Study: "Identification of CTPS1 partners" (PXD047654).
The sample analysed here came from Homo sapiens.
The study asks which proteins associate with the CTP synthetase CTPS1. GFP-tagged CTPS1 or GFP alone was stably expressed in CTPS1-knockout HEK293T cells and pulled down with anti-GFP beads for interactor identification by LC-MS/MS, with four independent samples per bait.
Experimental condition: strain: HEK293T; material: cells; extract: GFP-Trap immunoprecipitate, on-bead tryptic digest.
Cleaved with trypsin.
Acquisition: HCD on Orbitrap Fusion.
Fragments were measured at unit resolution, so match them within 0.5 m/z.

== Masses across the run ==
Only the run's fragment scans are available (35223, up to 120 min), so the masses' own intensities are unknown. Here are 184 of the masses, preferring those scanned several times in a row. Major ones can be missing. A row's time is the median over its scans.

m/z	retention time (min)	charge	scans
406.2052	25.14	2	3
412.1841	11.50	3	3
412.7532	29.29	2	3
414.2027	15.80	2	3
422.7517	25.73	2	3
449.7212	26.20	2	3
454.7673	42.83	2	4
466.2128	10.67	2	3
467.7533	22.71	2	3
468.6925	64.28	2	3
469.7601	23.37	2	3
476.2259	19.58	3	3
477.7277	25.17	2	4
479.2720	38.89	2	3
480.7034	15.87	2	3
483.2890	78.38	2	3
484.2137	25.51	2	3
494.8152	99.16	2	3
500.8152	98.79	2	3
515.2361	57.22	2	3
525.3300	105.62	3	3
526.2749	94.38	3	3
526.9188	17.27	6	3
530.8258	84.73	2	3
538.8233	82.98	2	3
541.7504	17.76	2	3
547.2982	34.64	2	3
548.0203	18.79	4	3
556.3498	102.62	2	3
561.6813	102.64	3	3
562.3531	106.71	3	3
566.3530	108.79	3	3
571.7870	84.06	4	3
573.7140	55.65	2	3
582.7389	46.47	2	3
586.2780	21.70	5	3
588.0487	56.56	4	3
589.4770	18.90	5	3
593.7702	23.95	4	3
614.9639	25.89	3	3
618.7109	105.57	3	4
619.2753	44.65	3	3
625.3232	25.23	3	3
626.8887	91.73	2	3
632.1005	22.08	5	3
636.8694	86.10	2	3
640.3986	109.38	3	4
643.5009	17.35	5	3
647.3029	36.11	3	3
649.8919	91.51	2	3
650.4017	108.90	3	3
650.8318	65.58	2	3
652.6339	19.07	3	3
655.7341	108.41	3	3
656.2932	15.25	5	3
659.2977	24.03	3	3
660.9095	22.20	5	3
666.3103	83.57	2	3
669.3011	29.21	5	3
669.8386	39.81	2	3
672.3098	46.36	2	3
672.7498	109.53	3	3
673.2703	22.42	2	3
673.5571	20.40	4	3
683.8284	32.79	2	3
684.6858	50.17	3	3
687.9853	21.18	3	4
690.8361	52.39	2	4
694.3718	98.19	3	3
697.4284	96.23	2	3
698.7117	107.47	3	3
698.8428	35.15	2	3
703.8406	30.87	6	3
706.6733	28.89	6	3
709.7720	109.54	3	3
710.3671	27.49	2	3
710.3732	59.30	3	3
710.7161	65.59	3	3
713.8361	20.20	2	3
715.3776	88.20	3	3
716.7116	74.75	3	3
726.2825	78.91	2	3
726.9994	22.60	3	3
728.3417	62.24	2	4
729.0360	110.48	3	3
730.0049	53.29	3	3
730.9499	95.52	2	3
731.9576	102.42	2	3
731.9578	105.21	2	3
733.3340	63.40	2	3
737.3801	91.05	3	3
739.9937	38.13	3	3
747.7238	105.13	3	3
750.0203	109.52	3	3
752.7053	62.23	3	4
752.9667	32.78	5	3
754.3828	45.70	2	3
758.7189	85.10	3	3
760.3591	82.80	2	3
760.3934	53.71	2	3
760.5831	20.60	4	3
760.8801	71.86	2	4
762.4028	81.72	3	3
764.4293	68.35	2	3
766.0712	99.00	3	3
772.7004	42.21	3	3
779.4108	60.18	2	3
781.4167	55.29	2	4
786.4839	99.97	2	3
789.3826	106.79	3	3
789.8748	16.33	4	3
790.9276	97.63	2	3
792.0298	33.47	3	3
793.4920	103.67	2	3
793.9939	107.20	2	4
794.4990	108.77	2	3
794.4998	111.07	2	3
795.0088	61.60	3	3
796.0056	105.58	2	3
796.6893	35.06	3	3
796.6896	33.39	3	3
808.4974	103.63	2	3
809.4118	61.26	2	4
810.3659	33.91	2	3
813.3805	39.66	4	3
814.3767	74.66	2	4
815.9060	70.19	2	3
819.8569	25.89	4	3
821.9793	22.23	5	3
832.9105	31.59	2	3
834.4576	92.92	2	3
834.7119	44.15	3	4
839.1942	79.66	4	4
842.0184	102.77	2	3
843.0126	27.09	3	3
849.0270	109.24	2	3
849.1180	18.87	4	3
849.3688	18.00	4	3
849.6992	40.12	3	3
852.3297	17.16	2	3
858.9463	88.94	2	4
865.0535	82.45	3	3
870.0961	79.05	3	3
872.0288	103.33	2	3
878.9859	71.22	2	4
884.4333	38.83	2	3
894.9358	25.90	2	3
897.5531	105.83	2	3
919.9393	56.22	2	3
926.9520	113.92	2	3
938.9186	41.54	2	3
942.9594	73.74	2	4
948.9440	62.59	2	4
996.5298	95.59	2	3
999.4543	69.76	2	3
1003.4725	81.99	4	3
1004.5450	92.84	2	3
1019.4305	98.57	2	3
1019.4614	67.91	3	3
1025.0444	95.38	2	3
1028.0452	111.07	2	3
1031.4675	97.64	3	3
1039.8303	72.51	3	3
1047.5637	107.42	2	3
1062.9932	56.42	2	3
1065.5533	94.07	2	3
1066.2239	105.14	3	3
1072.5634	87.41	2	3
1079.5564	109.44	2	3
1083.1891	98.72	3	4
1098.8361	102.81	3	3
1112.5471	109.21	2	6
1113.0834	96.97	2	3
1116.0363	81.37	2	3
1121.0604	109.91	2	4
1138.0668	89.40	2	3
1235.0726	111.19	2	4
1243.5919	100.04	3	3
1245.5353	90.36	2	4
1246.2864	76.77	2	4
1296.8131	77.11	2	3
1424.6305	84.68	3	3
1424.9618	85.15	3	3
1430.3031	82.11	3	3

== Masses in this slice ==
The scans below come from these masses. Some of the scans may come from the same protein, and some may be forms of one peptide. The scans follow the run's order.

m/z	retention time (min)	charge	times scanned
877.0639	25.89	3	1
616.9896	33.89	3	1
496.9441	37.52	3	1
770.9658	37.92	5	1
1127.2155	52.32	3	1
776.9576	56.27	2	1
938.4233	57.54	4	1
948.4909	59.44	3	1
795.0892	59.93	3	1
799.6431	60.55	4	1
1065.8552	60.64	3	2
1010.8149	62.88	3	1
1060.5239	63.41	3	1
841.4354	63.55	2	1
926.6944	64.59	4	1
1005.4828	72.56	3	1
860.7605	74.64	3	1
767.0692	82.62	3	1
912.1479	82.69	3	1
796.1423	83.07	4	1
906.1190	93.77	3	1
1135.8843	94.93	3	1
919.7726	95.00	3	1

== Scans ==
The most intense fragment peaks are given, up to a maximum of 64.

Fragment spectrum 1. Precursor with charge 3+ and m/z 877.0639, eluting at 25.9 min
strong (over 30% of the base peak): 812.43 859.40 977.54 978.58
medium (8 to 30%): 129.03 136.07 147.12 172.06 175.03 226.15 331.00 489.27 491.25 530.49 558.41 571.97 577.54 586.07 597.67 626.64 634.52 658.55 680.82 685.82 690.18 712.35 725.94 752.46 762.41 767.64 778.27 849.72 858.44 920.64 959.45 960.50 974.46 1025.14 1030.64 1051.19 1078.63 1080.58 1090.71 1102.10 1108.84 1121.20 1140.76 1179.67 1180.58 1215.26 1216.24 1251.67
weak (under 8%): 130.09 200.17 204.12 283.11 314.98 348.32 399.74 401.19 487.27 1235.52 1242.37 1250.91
Ranked matches:
  FGGSGGM[+15.9949]NHVSGM[+15.9949]QATTPQGSNYALK - high
From: Nuclear receptor coactivator 2 (NCOA2, Q15596)
Ion assignments: 977.54 y9, 978.58 y9 13C, 725.94 b15(2+), 752.46 y7, 626.64 b13(2+), 1078.63 y10, 690.18 y13(2+) or b14(2+), 489.27 y9(2+), 1179.67 y11, 1180.58 y11 13C, 147.12 y1, 1251.67 b13, 136.07 Imm-Y, 1242.37 b25(2+), 348.32 y6(2+)

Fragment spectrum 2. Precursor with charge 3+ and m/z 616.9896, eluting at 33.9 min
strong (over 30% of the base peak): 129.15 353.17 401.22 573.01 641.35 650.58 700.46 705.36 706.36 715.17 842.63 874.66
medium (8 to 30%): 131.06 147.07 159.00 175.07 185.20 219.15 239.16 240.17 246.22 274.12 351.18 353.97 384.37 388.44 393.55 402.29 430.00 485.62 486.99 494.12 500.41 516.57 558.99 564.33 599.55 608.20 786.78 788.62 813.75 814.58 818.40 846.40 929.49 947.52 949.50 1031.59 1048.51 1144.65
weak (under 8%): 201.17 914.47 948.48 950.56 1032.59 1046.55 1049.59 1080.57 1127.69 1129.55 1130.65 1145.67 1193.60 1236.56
Ranked matches:
  KQDVGKFVELPGAEM[+15.9949]GK - very high
From: Bifunctional glutamate/proline--tRNA ligase (EPRS1, P07814)
Ion assignments: 705.36 y7, 706.36 y7 13C, 353.17 y7(2+), 129.15 b2(2+) or y1-H2O, 573.01 b10(2+), 608.20 y6, 814.58 b15-H2O(2+), 500.41 b14(3+) or a5, 516.57 b9(2+), 818.40 y8, 147.07 y1, 1144.65 b10, 947.52 y9, 1031.59 b9, 240.17 b2-NH3, 351.18 y3, 239.16 b2-H2O, 948.48 y9 13C, 1046.55 y10, 1145.67 b10 13C, 1032.59 b9 13C, 1127.69 b10-NH3, 1193.60 y11

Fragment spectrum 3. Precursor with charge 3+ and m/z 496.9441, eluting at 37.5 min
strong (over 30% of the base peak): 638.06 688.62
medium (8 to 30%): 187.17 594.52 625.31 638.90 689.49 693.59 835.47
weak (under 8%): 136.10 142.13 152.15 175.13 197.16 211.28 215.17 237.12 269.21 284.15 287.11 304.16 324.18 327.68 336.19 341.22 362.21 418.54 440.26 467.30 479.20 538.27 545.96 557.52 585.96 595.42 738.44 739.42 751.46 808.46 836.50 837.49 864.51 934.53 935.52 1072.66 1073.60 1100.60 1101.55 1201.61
Ranked matches:
  LTSPRVPLSAYER - very high
From: Serine/arginine repetitive matrix protein 2 (SRRM2, Q9UQ35)
Ion assignments: 638.06 y11(2+), 688.62 y12(2+), 594.52 y10(2+), 625.31 y5, 187.17 a2, 835.47 y7, 175.13 y1, 836.50 y7 13C, 215.17 b2, 197.16 b2-H2O, 538.27 y4, 467.30 y3, 934.53 y8, 738.44 y6, 136.10 Imm-Y, 284.15 b3-H2O, 935.52 y8 13C, 545.96 y9(2+), 304.16 y2, 751.46 b7, 864.51 b8, 739.42 y6 13C

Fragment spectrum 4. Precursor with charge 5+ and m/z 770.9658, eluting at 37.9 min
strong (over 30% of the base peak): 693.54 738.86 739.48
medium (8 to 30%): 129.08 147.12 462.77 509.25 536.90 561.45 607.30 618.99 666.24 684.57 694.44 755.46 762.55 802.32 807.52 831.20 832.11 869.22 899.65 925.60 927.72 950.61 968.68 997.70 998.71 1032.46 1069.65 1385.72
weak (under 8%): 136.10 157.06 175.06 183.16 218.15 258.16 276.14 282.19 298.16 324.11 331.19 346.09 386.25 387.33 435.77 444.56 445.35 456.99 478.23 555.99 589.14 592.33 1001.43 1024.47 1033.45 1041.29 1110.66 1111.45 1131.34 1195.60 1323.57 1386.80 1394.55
Ranked matches:
  SDQM[+15.9949]EPSPLASSLSDTNKDSTGSLPGSGSTHGTSLKEK picked at isotope +1 - high
From: Nuclear receptor coactivator 2 (NCOA2, Q15596)
Ion assignments: 693.54 y14(2+), 762.55 y7, 831.20 y25(3+), 607.30 b5, 950.61 y29(3+), 1069.65 y10-H2O, 802.32 y24(3+), 129.08 y1-H2O, 536.90 b10(2+), 147.12 y1, 1385.72 y14, 899.65 y8, 1001.43 b9, 478.23 b4, 175.06 a2, 589.14 b5-H2O, 1386.80 y14 13C, 258.16 y2-H2O, 276.14 y2, 331.19 b3, 386.25 y3-H2O

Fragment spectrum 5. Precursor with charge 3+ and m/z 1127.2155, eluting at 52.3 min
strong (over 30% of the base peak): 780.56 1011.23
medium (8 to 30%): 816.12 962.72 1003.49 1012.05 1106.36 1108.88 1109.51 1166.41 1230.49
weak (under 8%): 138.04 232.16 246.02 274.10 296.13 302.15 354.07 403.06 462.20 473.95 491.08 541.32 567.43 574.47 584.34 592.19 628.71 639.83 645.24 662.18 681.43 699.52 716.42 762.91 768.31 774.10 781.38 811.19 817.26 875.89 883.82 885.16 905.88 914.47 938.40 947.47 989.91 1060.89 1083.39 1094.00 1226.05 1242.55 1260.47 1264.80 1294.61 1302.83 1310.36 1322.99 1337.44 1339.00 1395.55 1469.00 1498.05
Ranked matches:
  [+42.0106]-M[+15.9949]DGETAEEQGGPVPPPVAPGGPGLGGAPGGRREPK - high
From: MAP kinase-activated protein kinase 3 (MAPKAPK3, Q16644)
Ion assignments: 1011.23 y22(2+), 780.56 y17(2+), 1166.41 y26(2+), 1108.88 y24(2+), 1106.36 b10, 962.72 y21(2+), 816.12 y18(2+), 1003.49 b32(3+), 1230.49 y27(2+), 592.19 b5, 645.24 b6-H2O, 541.32 y11(2+), 1294.61 y28(2+), 1260.47 b12, 491.08 b4

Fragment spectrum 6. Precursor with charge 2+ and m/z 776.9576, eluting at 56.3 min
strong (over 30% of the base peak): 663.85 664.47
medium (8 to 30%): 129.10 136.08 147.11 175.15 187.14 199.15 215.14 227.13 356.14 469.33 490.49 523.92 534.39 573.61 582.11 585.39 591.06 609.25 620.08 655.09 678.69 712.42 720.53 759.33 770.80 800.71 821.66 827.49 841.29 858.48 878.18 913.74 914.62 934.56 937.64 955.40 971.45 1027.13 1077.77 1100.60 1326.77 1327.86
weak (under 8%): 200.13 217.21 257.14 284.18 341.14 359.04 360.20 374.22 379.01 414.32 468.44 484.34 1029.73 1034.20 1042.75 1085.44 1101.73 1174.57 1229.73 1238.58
Ranked matches:
  ILPEEITNLRNLK - very high
From: Leucine-rich repeat-containing protein 40 (LRRC40, Q9H9A6)
Ion assignments: 663.85 y11(2+), 1326.77 y11, 199.15 a2, 720.53 y12(2+), 971.45 y8, 129.10 y1-H2O, 858.48 y7, 356.14 y3-H2O, 227.13 b2, 1327.86 y11 13C, 1100.60 y9, 147.11 y1, 1229.73 y10, 1101.73 y9 13C, 374.22 y3

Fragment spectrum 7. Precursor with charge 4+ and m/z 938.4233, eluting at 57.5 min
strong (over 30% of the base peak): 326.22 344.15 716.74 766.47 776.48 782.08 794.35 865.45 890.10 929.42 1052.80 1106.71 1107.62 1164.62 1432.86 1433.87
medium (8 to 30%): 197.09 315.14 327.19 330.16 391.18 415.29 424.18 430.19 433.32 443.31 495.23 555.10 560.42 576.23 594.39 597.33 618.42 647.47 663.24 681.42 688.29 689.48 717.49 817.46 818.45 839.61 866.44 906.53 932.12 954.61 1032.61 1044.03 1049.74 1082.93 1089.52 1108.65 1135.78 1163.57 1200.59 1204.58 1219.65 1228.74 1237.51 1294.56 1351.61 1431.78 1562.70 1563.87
Ranked matches:
  MATSQADIETDPGISEPDGATAQTSADGSQAQNLESR picked at isotope +1 - high
From: Melanoma-associated antigen D1 (MAGED1, Q9Y5V3)
Ion assignments: 1052.80 y21(2+), 817.46 y7, 1163.57 b11, 618.42 y5, 1089.52 y10, 1032.61 y9, 1294.56 y26(2+), 688.29 b7-NH3, 1204.58 y11, 1351.61 y27(2+), 391.18 y3 or b4

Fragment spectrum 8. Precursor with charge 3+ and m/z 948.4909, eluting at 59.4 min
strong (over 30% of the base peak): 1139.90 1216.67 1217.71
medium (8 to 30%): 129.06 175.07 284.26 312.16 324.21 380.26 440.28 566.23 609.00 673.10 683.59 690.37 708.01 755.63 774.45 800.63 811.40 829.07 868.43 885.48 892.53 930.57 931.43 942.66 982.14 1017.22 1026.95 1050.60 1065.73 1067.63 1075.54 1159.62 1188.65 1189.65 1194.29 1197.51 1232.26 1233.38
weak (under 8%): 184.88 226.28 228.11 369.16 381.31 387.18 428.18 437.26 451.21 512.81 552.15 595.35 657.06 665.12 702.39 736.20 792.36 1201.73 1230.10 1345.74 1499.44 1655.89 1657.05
Ranked matches:
  ELHADPEPSVIPDVKPGASSSLLSQNR - high
From: Protein PRR14L (PRR14L, Q5THK1)
Ion assignments: 1216.67 y12, 1139.90 y22(2+), 1217.71 y12 13C, 609.00 y12(2+), 1026.95 y20(2+), 566.23 b5, 1197.51 y23(2+), 942.66 parent-H2O(3+), 380.26 b3, 1188.65 b11, 175.07 y1, 673.10 y13(2+), 774.45 b7-H2O, 1075.54 b10, 226.28 b4(2+), 792.36 b7, 451.21 b4, 1655.89 y16, 1657.05 y16 13C, 381.31 b3 13C

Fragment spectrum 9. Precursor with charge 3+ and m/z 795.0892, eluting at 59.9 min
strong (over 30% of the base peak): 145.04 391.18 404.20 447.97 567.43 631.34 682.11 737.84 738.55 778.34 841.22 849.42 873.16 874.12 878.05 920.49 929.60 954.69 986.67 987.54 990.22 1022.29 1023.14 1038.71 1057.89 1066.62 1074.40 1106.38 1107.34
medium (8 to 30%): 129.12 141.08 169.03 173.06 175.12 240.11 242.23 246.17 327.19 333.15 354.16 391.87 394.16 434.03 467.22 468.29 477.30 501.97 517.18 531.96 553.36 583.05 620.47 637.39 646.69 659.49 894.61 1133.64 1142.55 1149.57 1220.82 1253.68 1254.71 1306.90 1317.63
Ranked matches:
  TAPAANLASRIPAASAAAM[+15.9949]NLASAR - very high
From: Serine/arginine repetitive matrix protein 2 (SRRM2, Q9UQ35)
Ion assignments: 1106.38 y23(2+), 873.16 y18(2+), 986.67 y20(2+), 737.84 y23(3+), 1022.29 y21(2+), 1057.89 y22(2+), 920.49 y9, 929.60 y19(2+), 778.34 y7, 631.34 y6, 404.20 y4, 849.42 y8, 1066.62 b11, 145.04 a2, 333.15 y3, 175.12 y1, 659.49 y14(2+), 173.06 b2, 477.30 b10(2+), 517.18 y5, 1317.63 y14, 394.16 b5-H2O, 242.23 a3, 246.17 y2, 1149.57 y12

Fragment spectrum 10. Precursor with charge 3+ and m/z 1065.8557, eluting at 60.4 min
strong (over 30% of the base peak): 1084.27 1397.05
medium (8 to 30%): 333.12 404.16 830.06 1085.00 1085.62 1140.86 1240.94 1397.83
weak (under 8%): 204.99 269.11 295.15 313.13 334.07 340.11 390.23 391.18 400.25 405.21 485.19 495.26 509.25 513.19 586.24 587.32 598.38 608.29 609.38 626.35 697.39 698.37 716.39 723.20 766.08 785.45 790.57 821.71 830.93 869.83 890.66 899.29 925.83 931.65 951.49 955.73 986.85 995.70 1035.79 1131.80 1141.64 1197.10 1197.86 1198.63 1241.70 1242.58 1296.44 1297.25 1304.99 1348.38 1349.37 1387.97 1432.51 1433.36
Ranked matches:
  M[+15.9949]GQAPSQSLLPPAQDQPRSPVPSAFSDQSR - very high
From: Serine/arginine repetitive matrix protein 2 (SRRM2, Q9UQ35)
Ion assignments: 1084.27 y20(2+), 1397.05 y26(2+), 1140.86 y21(2+), 1240.94 y23(2+), 333.12 b3, 404.16 b4, 830.06 y15(2+), 1035.79 y19(2+), 1432.51 y27(2+), 1197.10 y22(2+), 390.23 y3, 1304.99 y24(2+), 1348.38 y25(2+), 766.08 y14(2+), 931.65 y26(3+), 723.20 y20(3+), 391.18 y3 13C, 405.21 b4 13C

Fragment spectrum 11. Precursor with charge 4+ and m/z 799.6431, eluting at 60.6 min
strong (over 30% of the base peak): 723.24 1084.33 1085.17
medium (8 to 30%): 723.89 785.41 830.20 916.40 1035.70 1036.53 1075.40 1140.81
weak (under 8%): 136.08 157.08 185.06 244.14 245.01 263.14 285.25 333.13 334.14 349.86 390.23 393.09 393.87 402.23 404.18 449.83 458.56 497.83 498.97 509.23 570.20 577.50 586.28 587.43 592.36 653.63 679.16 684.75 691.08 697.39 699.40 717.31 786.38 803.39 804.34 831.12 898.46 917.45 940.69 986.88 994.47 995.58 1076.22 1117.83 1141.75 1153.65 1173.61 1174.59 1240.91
The same neutral mass as scan 10, in a different charge state and at about the same time. Shared peaks include that scan's b3, b4, y3, y15(2+), y19(2+), y20(2+), y20(3+) and y21(2+).
Ranked matches:
  M[+15.9949]GQAPSQSLLPPAQDQPRSPVPSAFSDQSR - high
From: Serine/arginine repetitive matrix protein 2 (SRRM2, Q9UQ35)
Ion assignments: 1084.33 y20(2+), 723.24 y20(3+), 1035.70 y19(2+), 830.20 y15(2+), 785.41 b8-H2O, 916.40 b9, 1140.81 y21(2+), 497.83 y9(2+), 803.39 b8, 917.45 b9 13C, 994.47 y9, 898.46 b9-H2O, 390.23 y3, 1173.61 y11-NH3, 804.34 b8 13C, 995.58 y9 13C, 404.18 b4, 333.13 b3, 592.36 y5, 1174.59 y11-NH3 13C

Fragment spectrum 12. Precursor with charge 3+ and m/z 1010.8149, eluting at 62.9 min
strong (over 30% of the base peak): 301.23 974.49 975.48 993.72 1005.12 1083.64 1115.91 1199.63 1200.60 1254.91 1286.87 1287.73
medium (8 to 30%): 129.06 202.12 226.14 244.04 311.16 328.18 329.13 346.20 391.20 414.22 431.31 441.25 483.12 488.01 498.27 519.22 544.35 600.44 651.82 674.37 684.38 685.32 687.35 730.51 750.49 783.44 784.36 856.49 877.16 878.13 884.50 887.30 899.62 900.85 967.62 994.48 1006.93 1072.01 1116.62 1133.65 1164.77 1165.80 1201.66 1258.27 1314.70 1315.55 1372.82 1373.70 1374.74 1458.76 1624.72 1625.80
Ranked matches:
  SNSGLGGEVSGVM[+15.9949]SKPNVDPQPWFQDGPK - very high
From: LIM domain-containing protein 1 (LIMD1, Q9UGP4)
Ion assignments: 1199.63 y10, 1286.87 y24(2+), 974.49 y8, 1200.60 y10 13C, 1115.91 y20(2+), 301.23 y3, 975.48 y8 13C, 1005.12 parent-H2O(3+), 993.72 y17(2+), 1258.27 y23(2+), 202.12 b2, 346.20 b4, 328.18 b4-H2O, 1072.01 y19(2+), 877.16 y15(2+), 1625.80 y14 13C, 544.35 y5, 488.01 y8(2+), 783.44 b9-H2O, 129.06 y1-H2O, 1624.72 y14, 684.38 b8-H2O, 1314.70 y11, 226.14 y2-H2O, 674.37 y6-NH3 or a8, 441.25 b5-H2O, 498.27 b6-H2O, 600.44 y10(2+), 1315.55 y11 13C

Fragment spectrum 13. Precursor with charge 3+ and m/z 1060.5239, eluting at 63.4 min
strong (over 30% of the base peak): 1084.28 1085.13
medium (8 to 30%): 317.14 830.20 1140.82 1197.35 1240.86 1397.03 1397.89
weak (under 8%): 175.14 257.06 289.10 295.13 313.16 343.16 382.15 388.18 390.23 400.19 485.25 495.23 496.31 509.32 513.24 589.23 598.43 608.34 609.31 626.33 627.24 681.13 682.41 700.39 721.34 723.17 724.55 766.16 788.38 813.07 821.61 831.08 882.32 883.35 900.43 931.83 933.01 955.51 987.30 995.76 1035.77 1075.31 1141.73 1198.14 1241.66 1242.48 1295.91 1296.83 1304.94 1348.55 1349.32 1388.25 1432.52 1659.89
Against scan 11, the neutral mass is about 15.99 Da lighter. Recurring here: that scan's y3, y15(2+), y20(2+), y20(3+) and y21(2+). Moved by the same mass: that scan's b3 to 317.14, b4 to 388.18, b9 to 900.43.
Ranked matches:
  MGQAPSQSLLPPAQDQPRSPVPSAFSDQSR - very high
From: Serine/arginine repetitive matrix protein 2 (SRRM2, Q9UQ35)
Ion assignments: 1084.28 y20(2+), 1397.03 y26(2+), 1140.82 y21(2+), 1240.86 y23(2+), 1197.35 y22(2+), 830.20 y15(2+), 317.14 b3, 388.18 b4, 390.23 y3, 1348.55 y25(2+), 1304.94 y24(2+), 723.17 y20(3+), 995.76 b19(2+), 883.35 b9-NH3, 1432.52 y27(2+), 900.43 b9, 955.51 y27(3+), 682.41 b7-H2O, 882.32 b9-H2O

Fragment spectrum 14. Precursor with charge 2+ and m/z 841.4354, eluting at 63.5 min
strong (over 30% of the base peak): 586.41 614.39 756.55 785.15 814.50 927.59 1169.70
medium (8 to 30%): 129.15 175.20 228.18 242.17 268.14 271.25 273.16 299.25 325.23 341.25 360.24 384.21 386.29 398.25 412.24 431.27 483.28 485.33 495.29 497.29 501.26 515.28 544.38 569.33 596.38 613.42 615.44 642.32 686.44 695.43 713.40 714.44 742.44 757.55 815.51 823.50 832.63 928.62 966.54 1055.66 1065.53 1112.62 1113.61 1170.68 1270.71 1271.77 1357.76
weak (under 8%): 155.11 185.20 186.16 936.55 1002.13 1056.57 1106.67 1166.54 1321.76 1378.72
Ranked matches:
  [+42.0106]-AGPGSTGGQIGAAALAGGAR - very high
From: Leucine-zipper-like transcriptional regulator 1 (LZTR1, Q8N653)
Ion assignments: 814.50 y10, 1169.70 y14, 927.59 y11, 785.15 y19(2+), 756.55 y18(2+), 1270.71 y15, 815.51 y10 13C, 1170.68 y14 13C, 384.21 a5, 325.23 b4, 615.44 y7, 1112.62 y13, 686.44 y8, 832.63 parent-H2O(2+), 485.33 a6, 431.27 y5, 360.24 y4, 1055.66 y12, 412.24 b5, 928.62 y11 13C, 544.38 y6, 228.18 y2-H2O, 1271.77 y15 13C, 495.29 b6-H2O, 268.14 b3, 1113.61 y13 13C, 175.20 y1, 1357.76 y16, 1056.57 y12 13C

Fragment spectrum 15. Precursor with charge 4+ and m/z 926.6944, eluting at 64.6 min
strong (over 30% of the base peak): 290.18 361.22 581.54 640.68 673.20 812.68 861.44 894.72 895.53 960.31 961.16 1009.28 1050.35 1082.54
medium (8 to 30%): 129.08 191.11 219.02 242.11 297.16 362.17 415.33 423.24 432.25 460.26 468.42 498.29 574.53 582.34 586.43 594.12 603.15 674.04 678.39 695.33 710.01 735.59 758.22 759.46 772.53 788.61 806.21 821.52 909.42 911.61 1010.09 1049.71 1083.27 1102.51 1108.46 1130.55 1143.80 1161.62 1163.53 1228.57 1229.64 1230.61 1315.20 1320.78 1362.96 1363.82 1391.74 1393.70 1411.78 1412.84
Ranked matches:
  AFAAVPTSHPPEDAPAQPPTPGPAAS[+79.9663]PEQLSFRER - high
From: Protein scribble homolog (SCRIB, Q14160)
Ion assignments: 960.31 y17(2+) or y18-H3PO4(2+), 1009.28 y18(2+), 673.20 y18(3+), 640.68 y17(3+) or y18-H3PO4(3+), 581.54 y9(2+), 361.22 b4, 290.18 b3, 812.68 y15-H3PO4(2+) or y14(2+), 861.44 y15(2+), 911.61 y17-H3PO4(2+), 909.42 y25(3+), 1362.96 y26-H3PO4(2+) or y25(2+), 191.11 a2, 460.26 y3 or b5, 219.02 b2, 1161.62 y9, 432.25 a5, 362.17 b4 13C, 1411.78 y26(2+), 1320.78 b27(2+) or b13, 468.42 y7(2+), 1391.74 b14

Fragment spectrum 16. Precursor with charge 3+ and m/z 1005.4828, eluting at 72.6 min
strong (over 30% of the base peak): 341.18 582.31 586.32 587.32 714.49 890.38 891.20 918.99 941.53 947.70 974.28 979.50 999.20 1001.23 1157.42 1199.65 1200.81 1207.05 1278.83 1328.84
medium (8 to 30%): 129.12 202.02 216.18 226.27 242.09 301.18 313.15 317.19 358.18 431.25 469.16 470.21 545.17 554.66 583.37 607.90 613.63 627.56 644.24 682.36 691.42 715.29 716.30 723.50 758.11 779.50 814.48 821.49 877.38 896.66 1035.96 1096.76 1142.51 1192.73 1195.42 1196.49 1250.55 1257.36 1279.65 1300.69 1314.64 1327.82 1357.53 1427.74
Relative to scan 12, this peptide measures about 16.00 Da lighter. The peaks in common include scan 12's b2, y3, y8, y10 and y11. Shifted by that mass, divided by the ion's charge: scan 12's y23(2+) to 1250.55, y24(2+) to 1278.83.
Ranked matches:
  SNSGLGGEVSGVMSKPNVDPQPWFQDGPK - high
From: LIM domain-containing protein 1 (LIMD1, Q9UGP4)
Ion assignments: 1199.65 y10, 974.28 y8, 1200.81 y10 13C, 1278.83 y24(2+), 1157.42 y21(2+), 1035.96 y18(2+), 129.12 y1-H2O, 877.38 y7, 301.18 y3, 1314.64 y11, 1250.55 y23(2+), 691.42 y6, 431.25 a5, 1357.53 b26(2+), 202.02 b2

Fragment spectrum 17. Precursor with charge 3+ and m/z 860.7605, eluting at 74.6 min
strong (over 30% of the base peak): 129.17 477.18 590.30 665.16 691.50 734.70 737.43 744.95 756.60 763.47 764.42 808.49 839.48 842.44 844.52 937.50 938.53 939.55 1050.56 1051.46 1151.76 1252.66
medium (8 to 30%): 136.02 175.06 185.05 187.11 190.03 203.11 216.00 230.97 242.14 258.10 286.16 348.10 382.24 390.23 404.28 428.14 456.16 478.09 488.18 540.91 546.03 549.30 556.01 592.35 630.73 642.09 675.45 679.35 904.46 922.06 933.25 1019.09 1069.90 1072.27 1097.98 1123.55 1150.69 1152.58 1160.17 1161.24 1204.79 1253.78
Ranked matches:
  TEKEKFAGGDYTTTIEAFISASGR picked at isotope +1 - very high
From: Bifunctional glutamate/proline--tRNA ligase (EPRS1, P07814)
Ion assignments: 808.49 y8, 937.50 y9, 938.53 y9 13C, 737.43 y7, 477.18 y5, 590.30 y6, 1050.56 y10, 756.60 b14-H2O(2+), 763.47 b6, 1051.46 y10 13C, 1151.76 y11, 1252.66 y12, 922.06 b17(2+), 175.06 y1, 390.23 y4, 1152.58 y11 13C, 136.02 Imm-Y, 203.11 a2, 478.09 y5 13C, 382.24 b6(2+), 488.18 b4, 1253.78 y12 13C

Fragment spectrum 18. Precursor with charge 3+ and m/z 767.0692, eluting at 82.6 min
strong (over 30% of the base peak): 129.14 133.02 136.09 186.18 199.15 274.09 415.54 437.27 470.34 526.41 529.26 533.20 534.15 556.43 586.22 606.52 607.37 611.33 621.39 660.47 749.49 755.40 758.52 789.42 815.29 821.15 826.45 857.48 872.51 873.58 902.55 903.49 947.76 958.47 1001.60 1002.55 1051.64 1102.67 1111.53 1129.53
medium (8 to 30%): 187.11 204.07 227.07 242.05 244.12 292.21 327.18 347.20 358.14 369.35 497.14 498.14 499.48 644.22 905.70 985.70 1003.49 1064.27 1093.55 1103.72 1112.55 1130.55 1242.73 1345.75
Ranked matches:
  QQSQTSIGQVIQEGGEDRLIL - high
From: Intraflagellar transport protein 81 homolog (IFT81, Q8WYA0)
Ion assignments: 586.22 b11(2+), 1001.60 y9, 1002.55 y9 13C, 872.51 y8, 758.52 y6, 873.58 y8 13C, 529.26 b10(2+), 660.47 b6, 1129.53 y10, 958.47 b9, 1130.55 y10 13C, 1242.73 y11, 905.70 y17-H2O(2+), 327.18 b3-NH3

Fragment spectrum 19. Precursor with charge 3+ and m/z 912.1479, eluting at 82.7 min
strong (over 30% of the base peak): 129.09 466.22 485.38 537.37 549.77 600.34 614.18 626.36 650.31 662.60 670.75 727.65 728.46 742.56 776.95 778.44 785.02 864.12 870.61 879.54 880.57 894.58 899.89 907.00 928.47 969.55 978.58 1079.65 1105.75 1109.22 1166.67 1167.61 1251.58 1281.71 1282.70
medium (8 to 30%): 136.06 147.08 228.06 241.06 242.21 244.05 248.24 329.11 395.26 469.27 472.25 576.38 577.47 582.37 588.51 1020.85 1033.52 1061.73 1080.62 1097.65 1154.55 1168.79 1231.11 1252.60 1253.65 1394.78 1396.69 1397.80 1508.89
Ranked matches:
  KDKEVQQLQENLDSTVTQLAAFTK - very high
From: Golgin subfamily B member 1 (GOLGB1, Q14789)
Ion assignments: 879.54 y8, 1281.71 y12, 785.02 b13(2+), 880.57 y8 13C, 1166.67 y11, 466.22 y4, 600.34 b5, 969.55 b8, 1282.70 y12 13C, 978.58 y9, 1079.65 y10, 537.37 y5, 778.44 y7, 727.65 b12(2+), 485.38 b8(2+) or b12(3+), 1167.61 y11 13C, 650.31 y6, 614.18 b10(2+), 928.47 b16(2+), 549.77 b9(2+), 129.09 y1-H2O, 395.26 y3, 248.24 y2, 147.08 y1, 1097.65 b9, 582.37 b5-H2O, 1394.78 y13, 244.05 b2, 1508.89 y14

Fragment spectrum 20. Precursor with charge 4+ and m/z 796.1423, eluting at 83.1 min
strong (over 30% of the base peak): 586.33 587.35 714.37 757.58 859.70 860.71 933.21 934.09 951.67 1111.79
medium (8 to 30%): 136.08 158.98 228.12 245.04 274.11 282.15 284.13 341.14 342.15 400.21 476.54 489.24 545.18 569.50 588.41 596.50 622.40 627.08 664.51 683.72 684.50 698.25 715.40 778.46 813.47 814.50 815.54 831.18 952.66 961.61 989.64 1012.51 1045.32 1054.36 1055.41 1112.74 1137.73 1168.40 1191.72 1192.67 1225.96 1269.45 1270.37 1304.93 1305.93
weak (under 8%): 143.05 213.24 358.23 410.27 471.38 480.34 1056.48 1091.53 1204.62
Ranked matches:
  [+42.0106]-ASTGSQASDIDEIFGFFNDGEPPTKKPRK - very high
From: Protein FAM118B (FAM118B, Q9BPY3)
Ion assignments: 933.21 y16(2+), 859.70 y15(2+), 1111.79 y19(2+), 951.67 y8, 757.58 y6, 714.37 b8-H2O, 476.54 y8(2+), 569.50 y10(2+), 1054.36 y18(2+), 831.18 y14(2+), 284.13 b3-H2O, 1304.93 y23(2+), 989.64 y17(2+), 952.66 y8 13C, 341.14 b4-H2O, 1269.45 y22(2+), 622.40 y16(3+), 627.08 y11(2+) or b7-H2O, 400.21 y3, 1168.40 y20(2+), 1225.96 y21(2+), 1137.73 y10, 274.11 a3, 1204.62 b12

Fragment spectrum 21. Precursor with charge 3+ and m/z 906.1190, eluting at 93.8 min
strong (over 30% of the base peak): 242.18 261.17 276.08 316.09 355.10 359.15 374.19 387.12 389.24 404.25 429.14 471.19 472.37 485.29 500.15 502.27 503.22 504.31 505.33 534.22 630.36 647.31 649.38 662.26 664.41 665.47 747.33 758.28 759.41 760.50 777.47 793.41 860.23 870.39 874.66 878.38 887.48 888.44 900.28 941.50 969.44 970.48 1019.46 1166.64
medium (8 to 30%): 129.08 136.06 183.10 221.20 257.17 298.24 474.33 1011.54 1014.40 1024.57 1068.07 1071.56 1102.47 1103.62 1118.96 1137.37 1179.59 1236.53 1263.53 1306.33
Ranked matches:
  TDTGRGNGPLPLGGSGLMEEM[+15.9949]SALLAR - moderate
  TDTGRGNGPLPLGGSGLM[+15.9949]EEMSALLAR - very low
From: Protein enabled homolog (ENAH, Q8N8S7)
Ion assignments (first sequence): 969.44 b10, 759.41 b8, 630.36 y6, 777.47 y7, 359.15 y3, 874.66 y17(2+), 647.31 b14(2+), 472.37 y4, 900.28 parent-H2O(3+), 485.29 b10(2+), 1166.64 y10, 257.17 b5-H2O(2+), 1179.59 b12 or b24(2+), 1236.53 b13

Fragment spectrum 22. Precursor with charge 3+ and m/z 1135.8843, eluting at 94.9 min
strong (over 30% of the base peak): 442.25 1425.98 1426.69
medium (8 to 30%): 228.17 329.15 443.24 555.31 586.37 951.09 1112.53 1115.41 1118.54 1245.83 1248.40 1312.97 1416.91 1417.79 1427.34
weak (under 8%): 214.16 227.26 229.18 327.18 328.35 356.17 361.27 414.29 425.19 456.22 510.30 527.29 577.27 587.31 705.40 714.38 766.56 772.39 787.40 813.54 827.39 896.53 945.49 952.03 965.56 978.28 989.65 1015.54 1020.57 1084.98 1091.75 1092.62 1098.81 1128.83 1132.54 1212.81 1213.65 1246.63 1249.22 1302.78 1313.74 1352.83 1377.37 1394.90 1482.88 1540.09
Ranked matches:
  INVDIPEEANQNLSFGATERWWEQTDLTK picked at isotope +1 - low
  INVDIPEEAN[+0.9840]QNLSFGATERWWEQTDLTK - very low
  INVDIPEEANQ[+0.9840]NLSFGATERWWEQTDLTK - very low
  INVDIPEEANQN[+0.9840]LSFGATERWWEQTDLTK - very low
From: Leucine-rich repeat-containing protein 40 (LRRC40, Q9H9A6)
Ion assignments (first sequence): 1425.98 y24(2+), 442.25 b4, 228.17 b2, 951.09 y24(3+), 1248.40 y21(2+), 1416.91 y24-H2O(2+), 443.24 b4 13C, 1312.97 y22(2+), 555.31 b5, 978.28 y16(2+), 1212.81 y20(2+), 425.19 b4-NH3, 1377.37 y23(2+), 327.18 b3, 705.40 y6, 361.27 y3, 1020.57 y8, 577.27 y5, 414.29 a4

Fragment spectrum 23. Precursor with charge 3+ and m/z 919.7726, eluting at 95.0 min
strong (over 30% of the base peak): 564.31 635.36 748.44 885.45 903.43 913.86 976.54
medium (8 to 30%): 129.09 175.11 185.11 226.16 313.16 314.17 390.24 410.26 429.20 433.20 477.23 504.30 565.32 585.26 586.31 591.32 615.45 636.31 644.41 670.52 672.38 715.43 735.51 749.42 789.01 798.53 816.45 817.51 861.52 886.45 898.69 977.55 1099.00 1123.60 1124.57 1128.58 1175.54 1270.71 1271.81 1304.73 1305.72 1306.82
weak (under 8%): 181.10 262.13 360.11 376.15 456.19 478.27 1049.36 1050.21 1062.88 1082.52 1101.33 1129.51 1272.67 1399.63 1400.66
Ranked matches:
  IAQPSM[+15.9949]TASPQTEEFFDLIASSQSR - very high
From: G-protein-signaling modulator 1 (GPSM1, Q86YR5)
Ion assignments: 635.36 y6, 748.44 y7, 564.31 y5, 913.86 parent-H2O(3+), 903.43 b9, 976.54 y9, 885.45 b9-H2O, 1123.60 y10, 636.31 y6 13C, 861.52 y8, 977.55 y9 13C, 477.23 y4, 565.32 y5 13C, 816.45 b8, 749.42 y7 13C, 1124.57 y10 13C, 313.16 b3, 735.51 b14-H2O(2+), 644.41 b6, 390.24 y3, 1270.71 y11, 615.45 b12(2+), 1175.54 b22-H2O(2+), 1271.81 y11 13C, 410.26 b4, 175.11 y1, 185.11 b2, 1128.58 b11, 1129.51 b11 13C, 262.13 y2, 478.27 y4 13C, 1399.63 y12, 1400.66 y12 13C

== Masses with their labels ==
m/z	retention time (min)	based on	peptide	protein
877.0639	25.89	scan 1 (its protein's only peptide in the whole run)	FGGSGGM[+15.9949]NHVSGM[+15.9949]QATTPQGSNYALK	NCOA2 (rests on one peptide)
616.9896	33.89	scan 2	KQDVGKFVELPGAEM[+15.9949]GK	EPRS1
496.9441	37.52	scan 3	LTSPRVPLSAYER	SRRM2
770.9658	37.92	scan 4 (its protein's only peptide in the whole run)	SDQM[+15.9949]EPSPLASSLSDTNKDSTGSLPGSGSTHGTSLKEK picked at isotope +1	NCOA2 (rests on one peptide)
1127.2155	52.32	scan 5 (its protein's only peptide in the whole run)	[+42.0106]-M[+15.9949]DGETAEEQGGPVPPPVAPGGPGLGGAPGGRREPK	MAPKAPK3 (rests on one peptide)
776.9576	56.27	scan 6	ILPEEITNLRNLK	LRRC40
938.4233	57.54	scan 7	MATSQADIETDPGISEPDGATAQTSADGSQAQNLESR picked at isotope +1	MAGED1
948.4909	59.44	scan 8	ELHADPEPSVIPDVKPGASSSLLSQNR	PRR14L
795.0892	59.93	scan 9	TAPAANLASRIPAASAAAM[+15.9949]NLASAR	SRRM2
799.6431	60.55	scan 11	M[+15.9949]GQAPSQSLLPPAQDQPRSPVPSAFSDQSR	SRRM2
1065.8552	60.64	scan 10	M[+15.9949]GQAPSQSLLPPAQDQPRSPVPSAFSDQSR	SRRM2
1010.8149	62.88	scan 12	SNSGLGGEVSGVM[+15.9949]SKPNVDPQPWFQDGPK	LIMD1
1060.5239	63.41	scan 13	MGQAPSQSLLPPAQDQPRSPVPSAFSDQSR	SRRM2
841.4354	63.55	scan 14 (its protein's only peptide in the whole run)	[+42.0106]-AGPGSTGGQIGAAALAGGAR	LZTR1 (rests on one peptide)
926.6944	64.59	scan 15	AFAAVPTSHPPEDAPAQPPTPGPAAS[+79.9663]PEQLSFRER	SCRIB
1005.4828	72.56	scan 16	SNSGLGGEVSGVMSKPNVDPQPWFQDGPK	LIMD1
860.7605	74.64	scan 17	TEKEKFAGGDYTTTIEAFISASGR picked at isotope +1	EPRS1
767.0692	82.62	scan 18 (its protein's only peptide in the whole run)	QQSQTSIGQVIQEGGEDRLIL	IFT81 (rests on one peptide)
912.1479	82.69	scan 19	KDKEVQQLQENLDSTVTQLAAFTK	GOLGB1
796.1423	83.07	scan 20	[+42.0106]-ASTGSQASDIDEIFGFFNDGEPPTKKPRK	FAM118B
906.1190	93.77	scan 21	TDTGRGNGPLPLGGSGLMEEM[+15.9949]SALLAR (site uncertain)	ENAH
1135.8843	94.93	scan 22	INVDIPEEANQNLSFGATERWWEQTDLTK picked at isotope +1 (modification uncertain)	LRRC40
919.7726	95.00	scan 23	IAQPSM[+15.9949]TASPQTEEFFDLIASSQSR	GPSM1

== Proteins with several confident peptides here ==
- Scans 1 and 4: 2 peptides of Nuclear receptor coactivator 2 (NCOA2, Q15596). These scans cover residues 441-466 and 649-686 of its 1464 residues.
- Scans 2 and 17: 2 peptides of Bifunctional glutamate/proline--tRNA ligase (EPRS1, P07814). These scans cover residues 181-197 and 1211-1234 of its 1512 residues.
- Scans 3, 9, 10, 11 and 13: 3 peptides of Serine/arginine repetitive matrix protein 2 (SRRM2, Q9UQ35). These scans cover residues 2222-2246, 2380-2392 and 2431-2460 of its 2752 residues.
- Scans 6 and 22: 2 peptides of Leucine-rich repeat-containing protein 40 (LRRC40, Q9H9A6). These scans cover residues 58-86 and 142-154 of its 602 residues.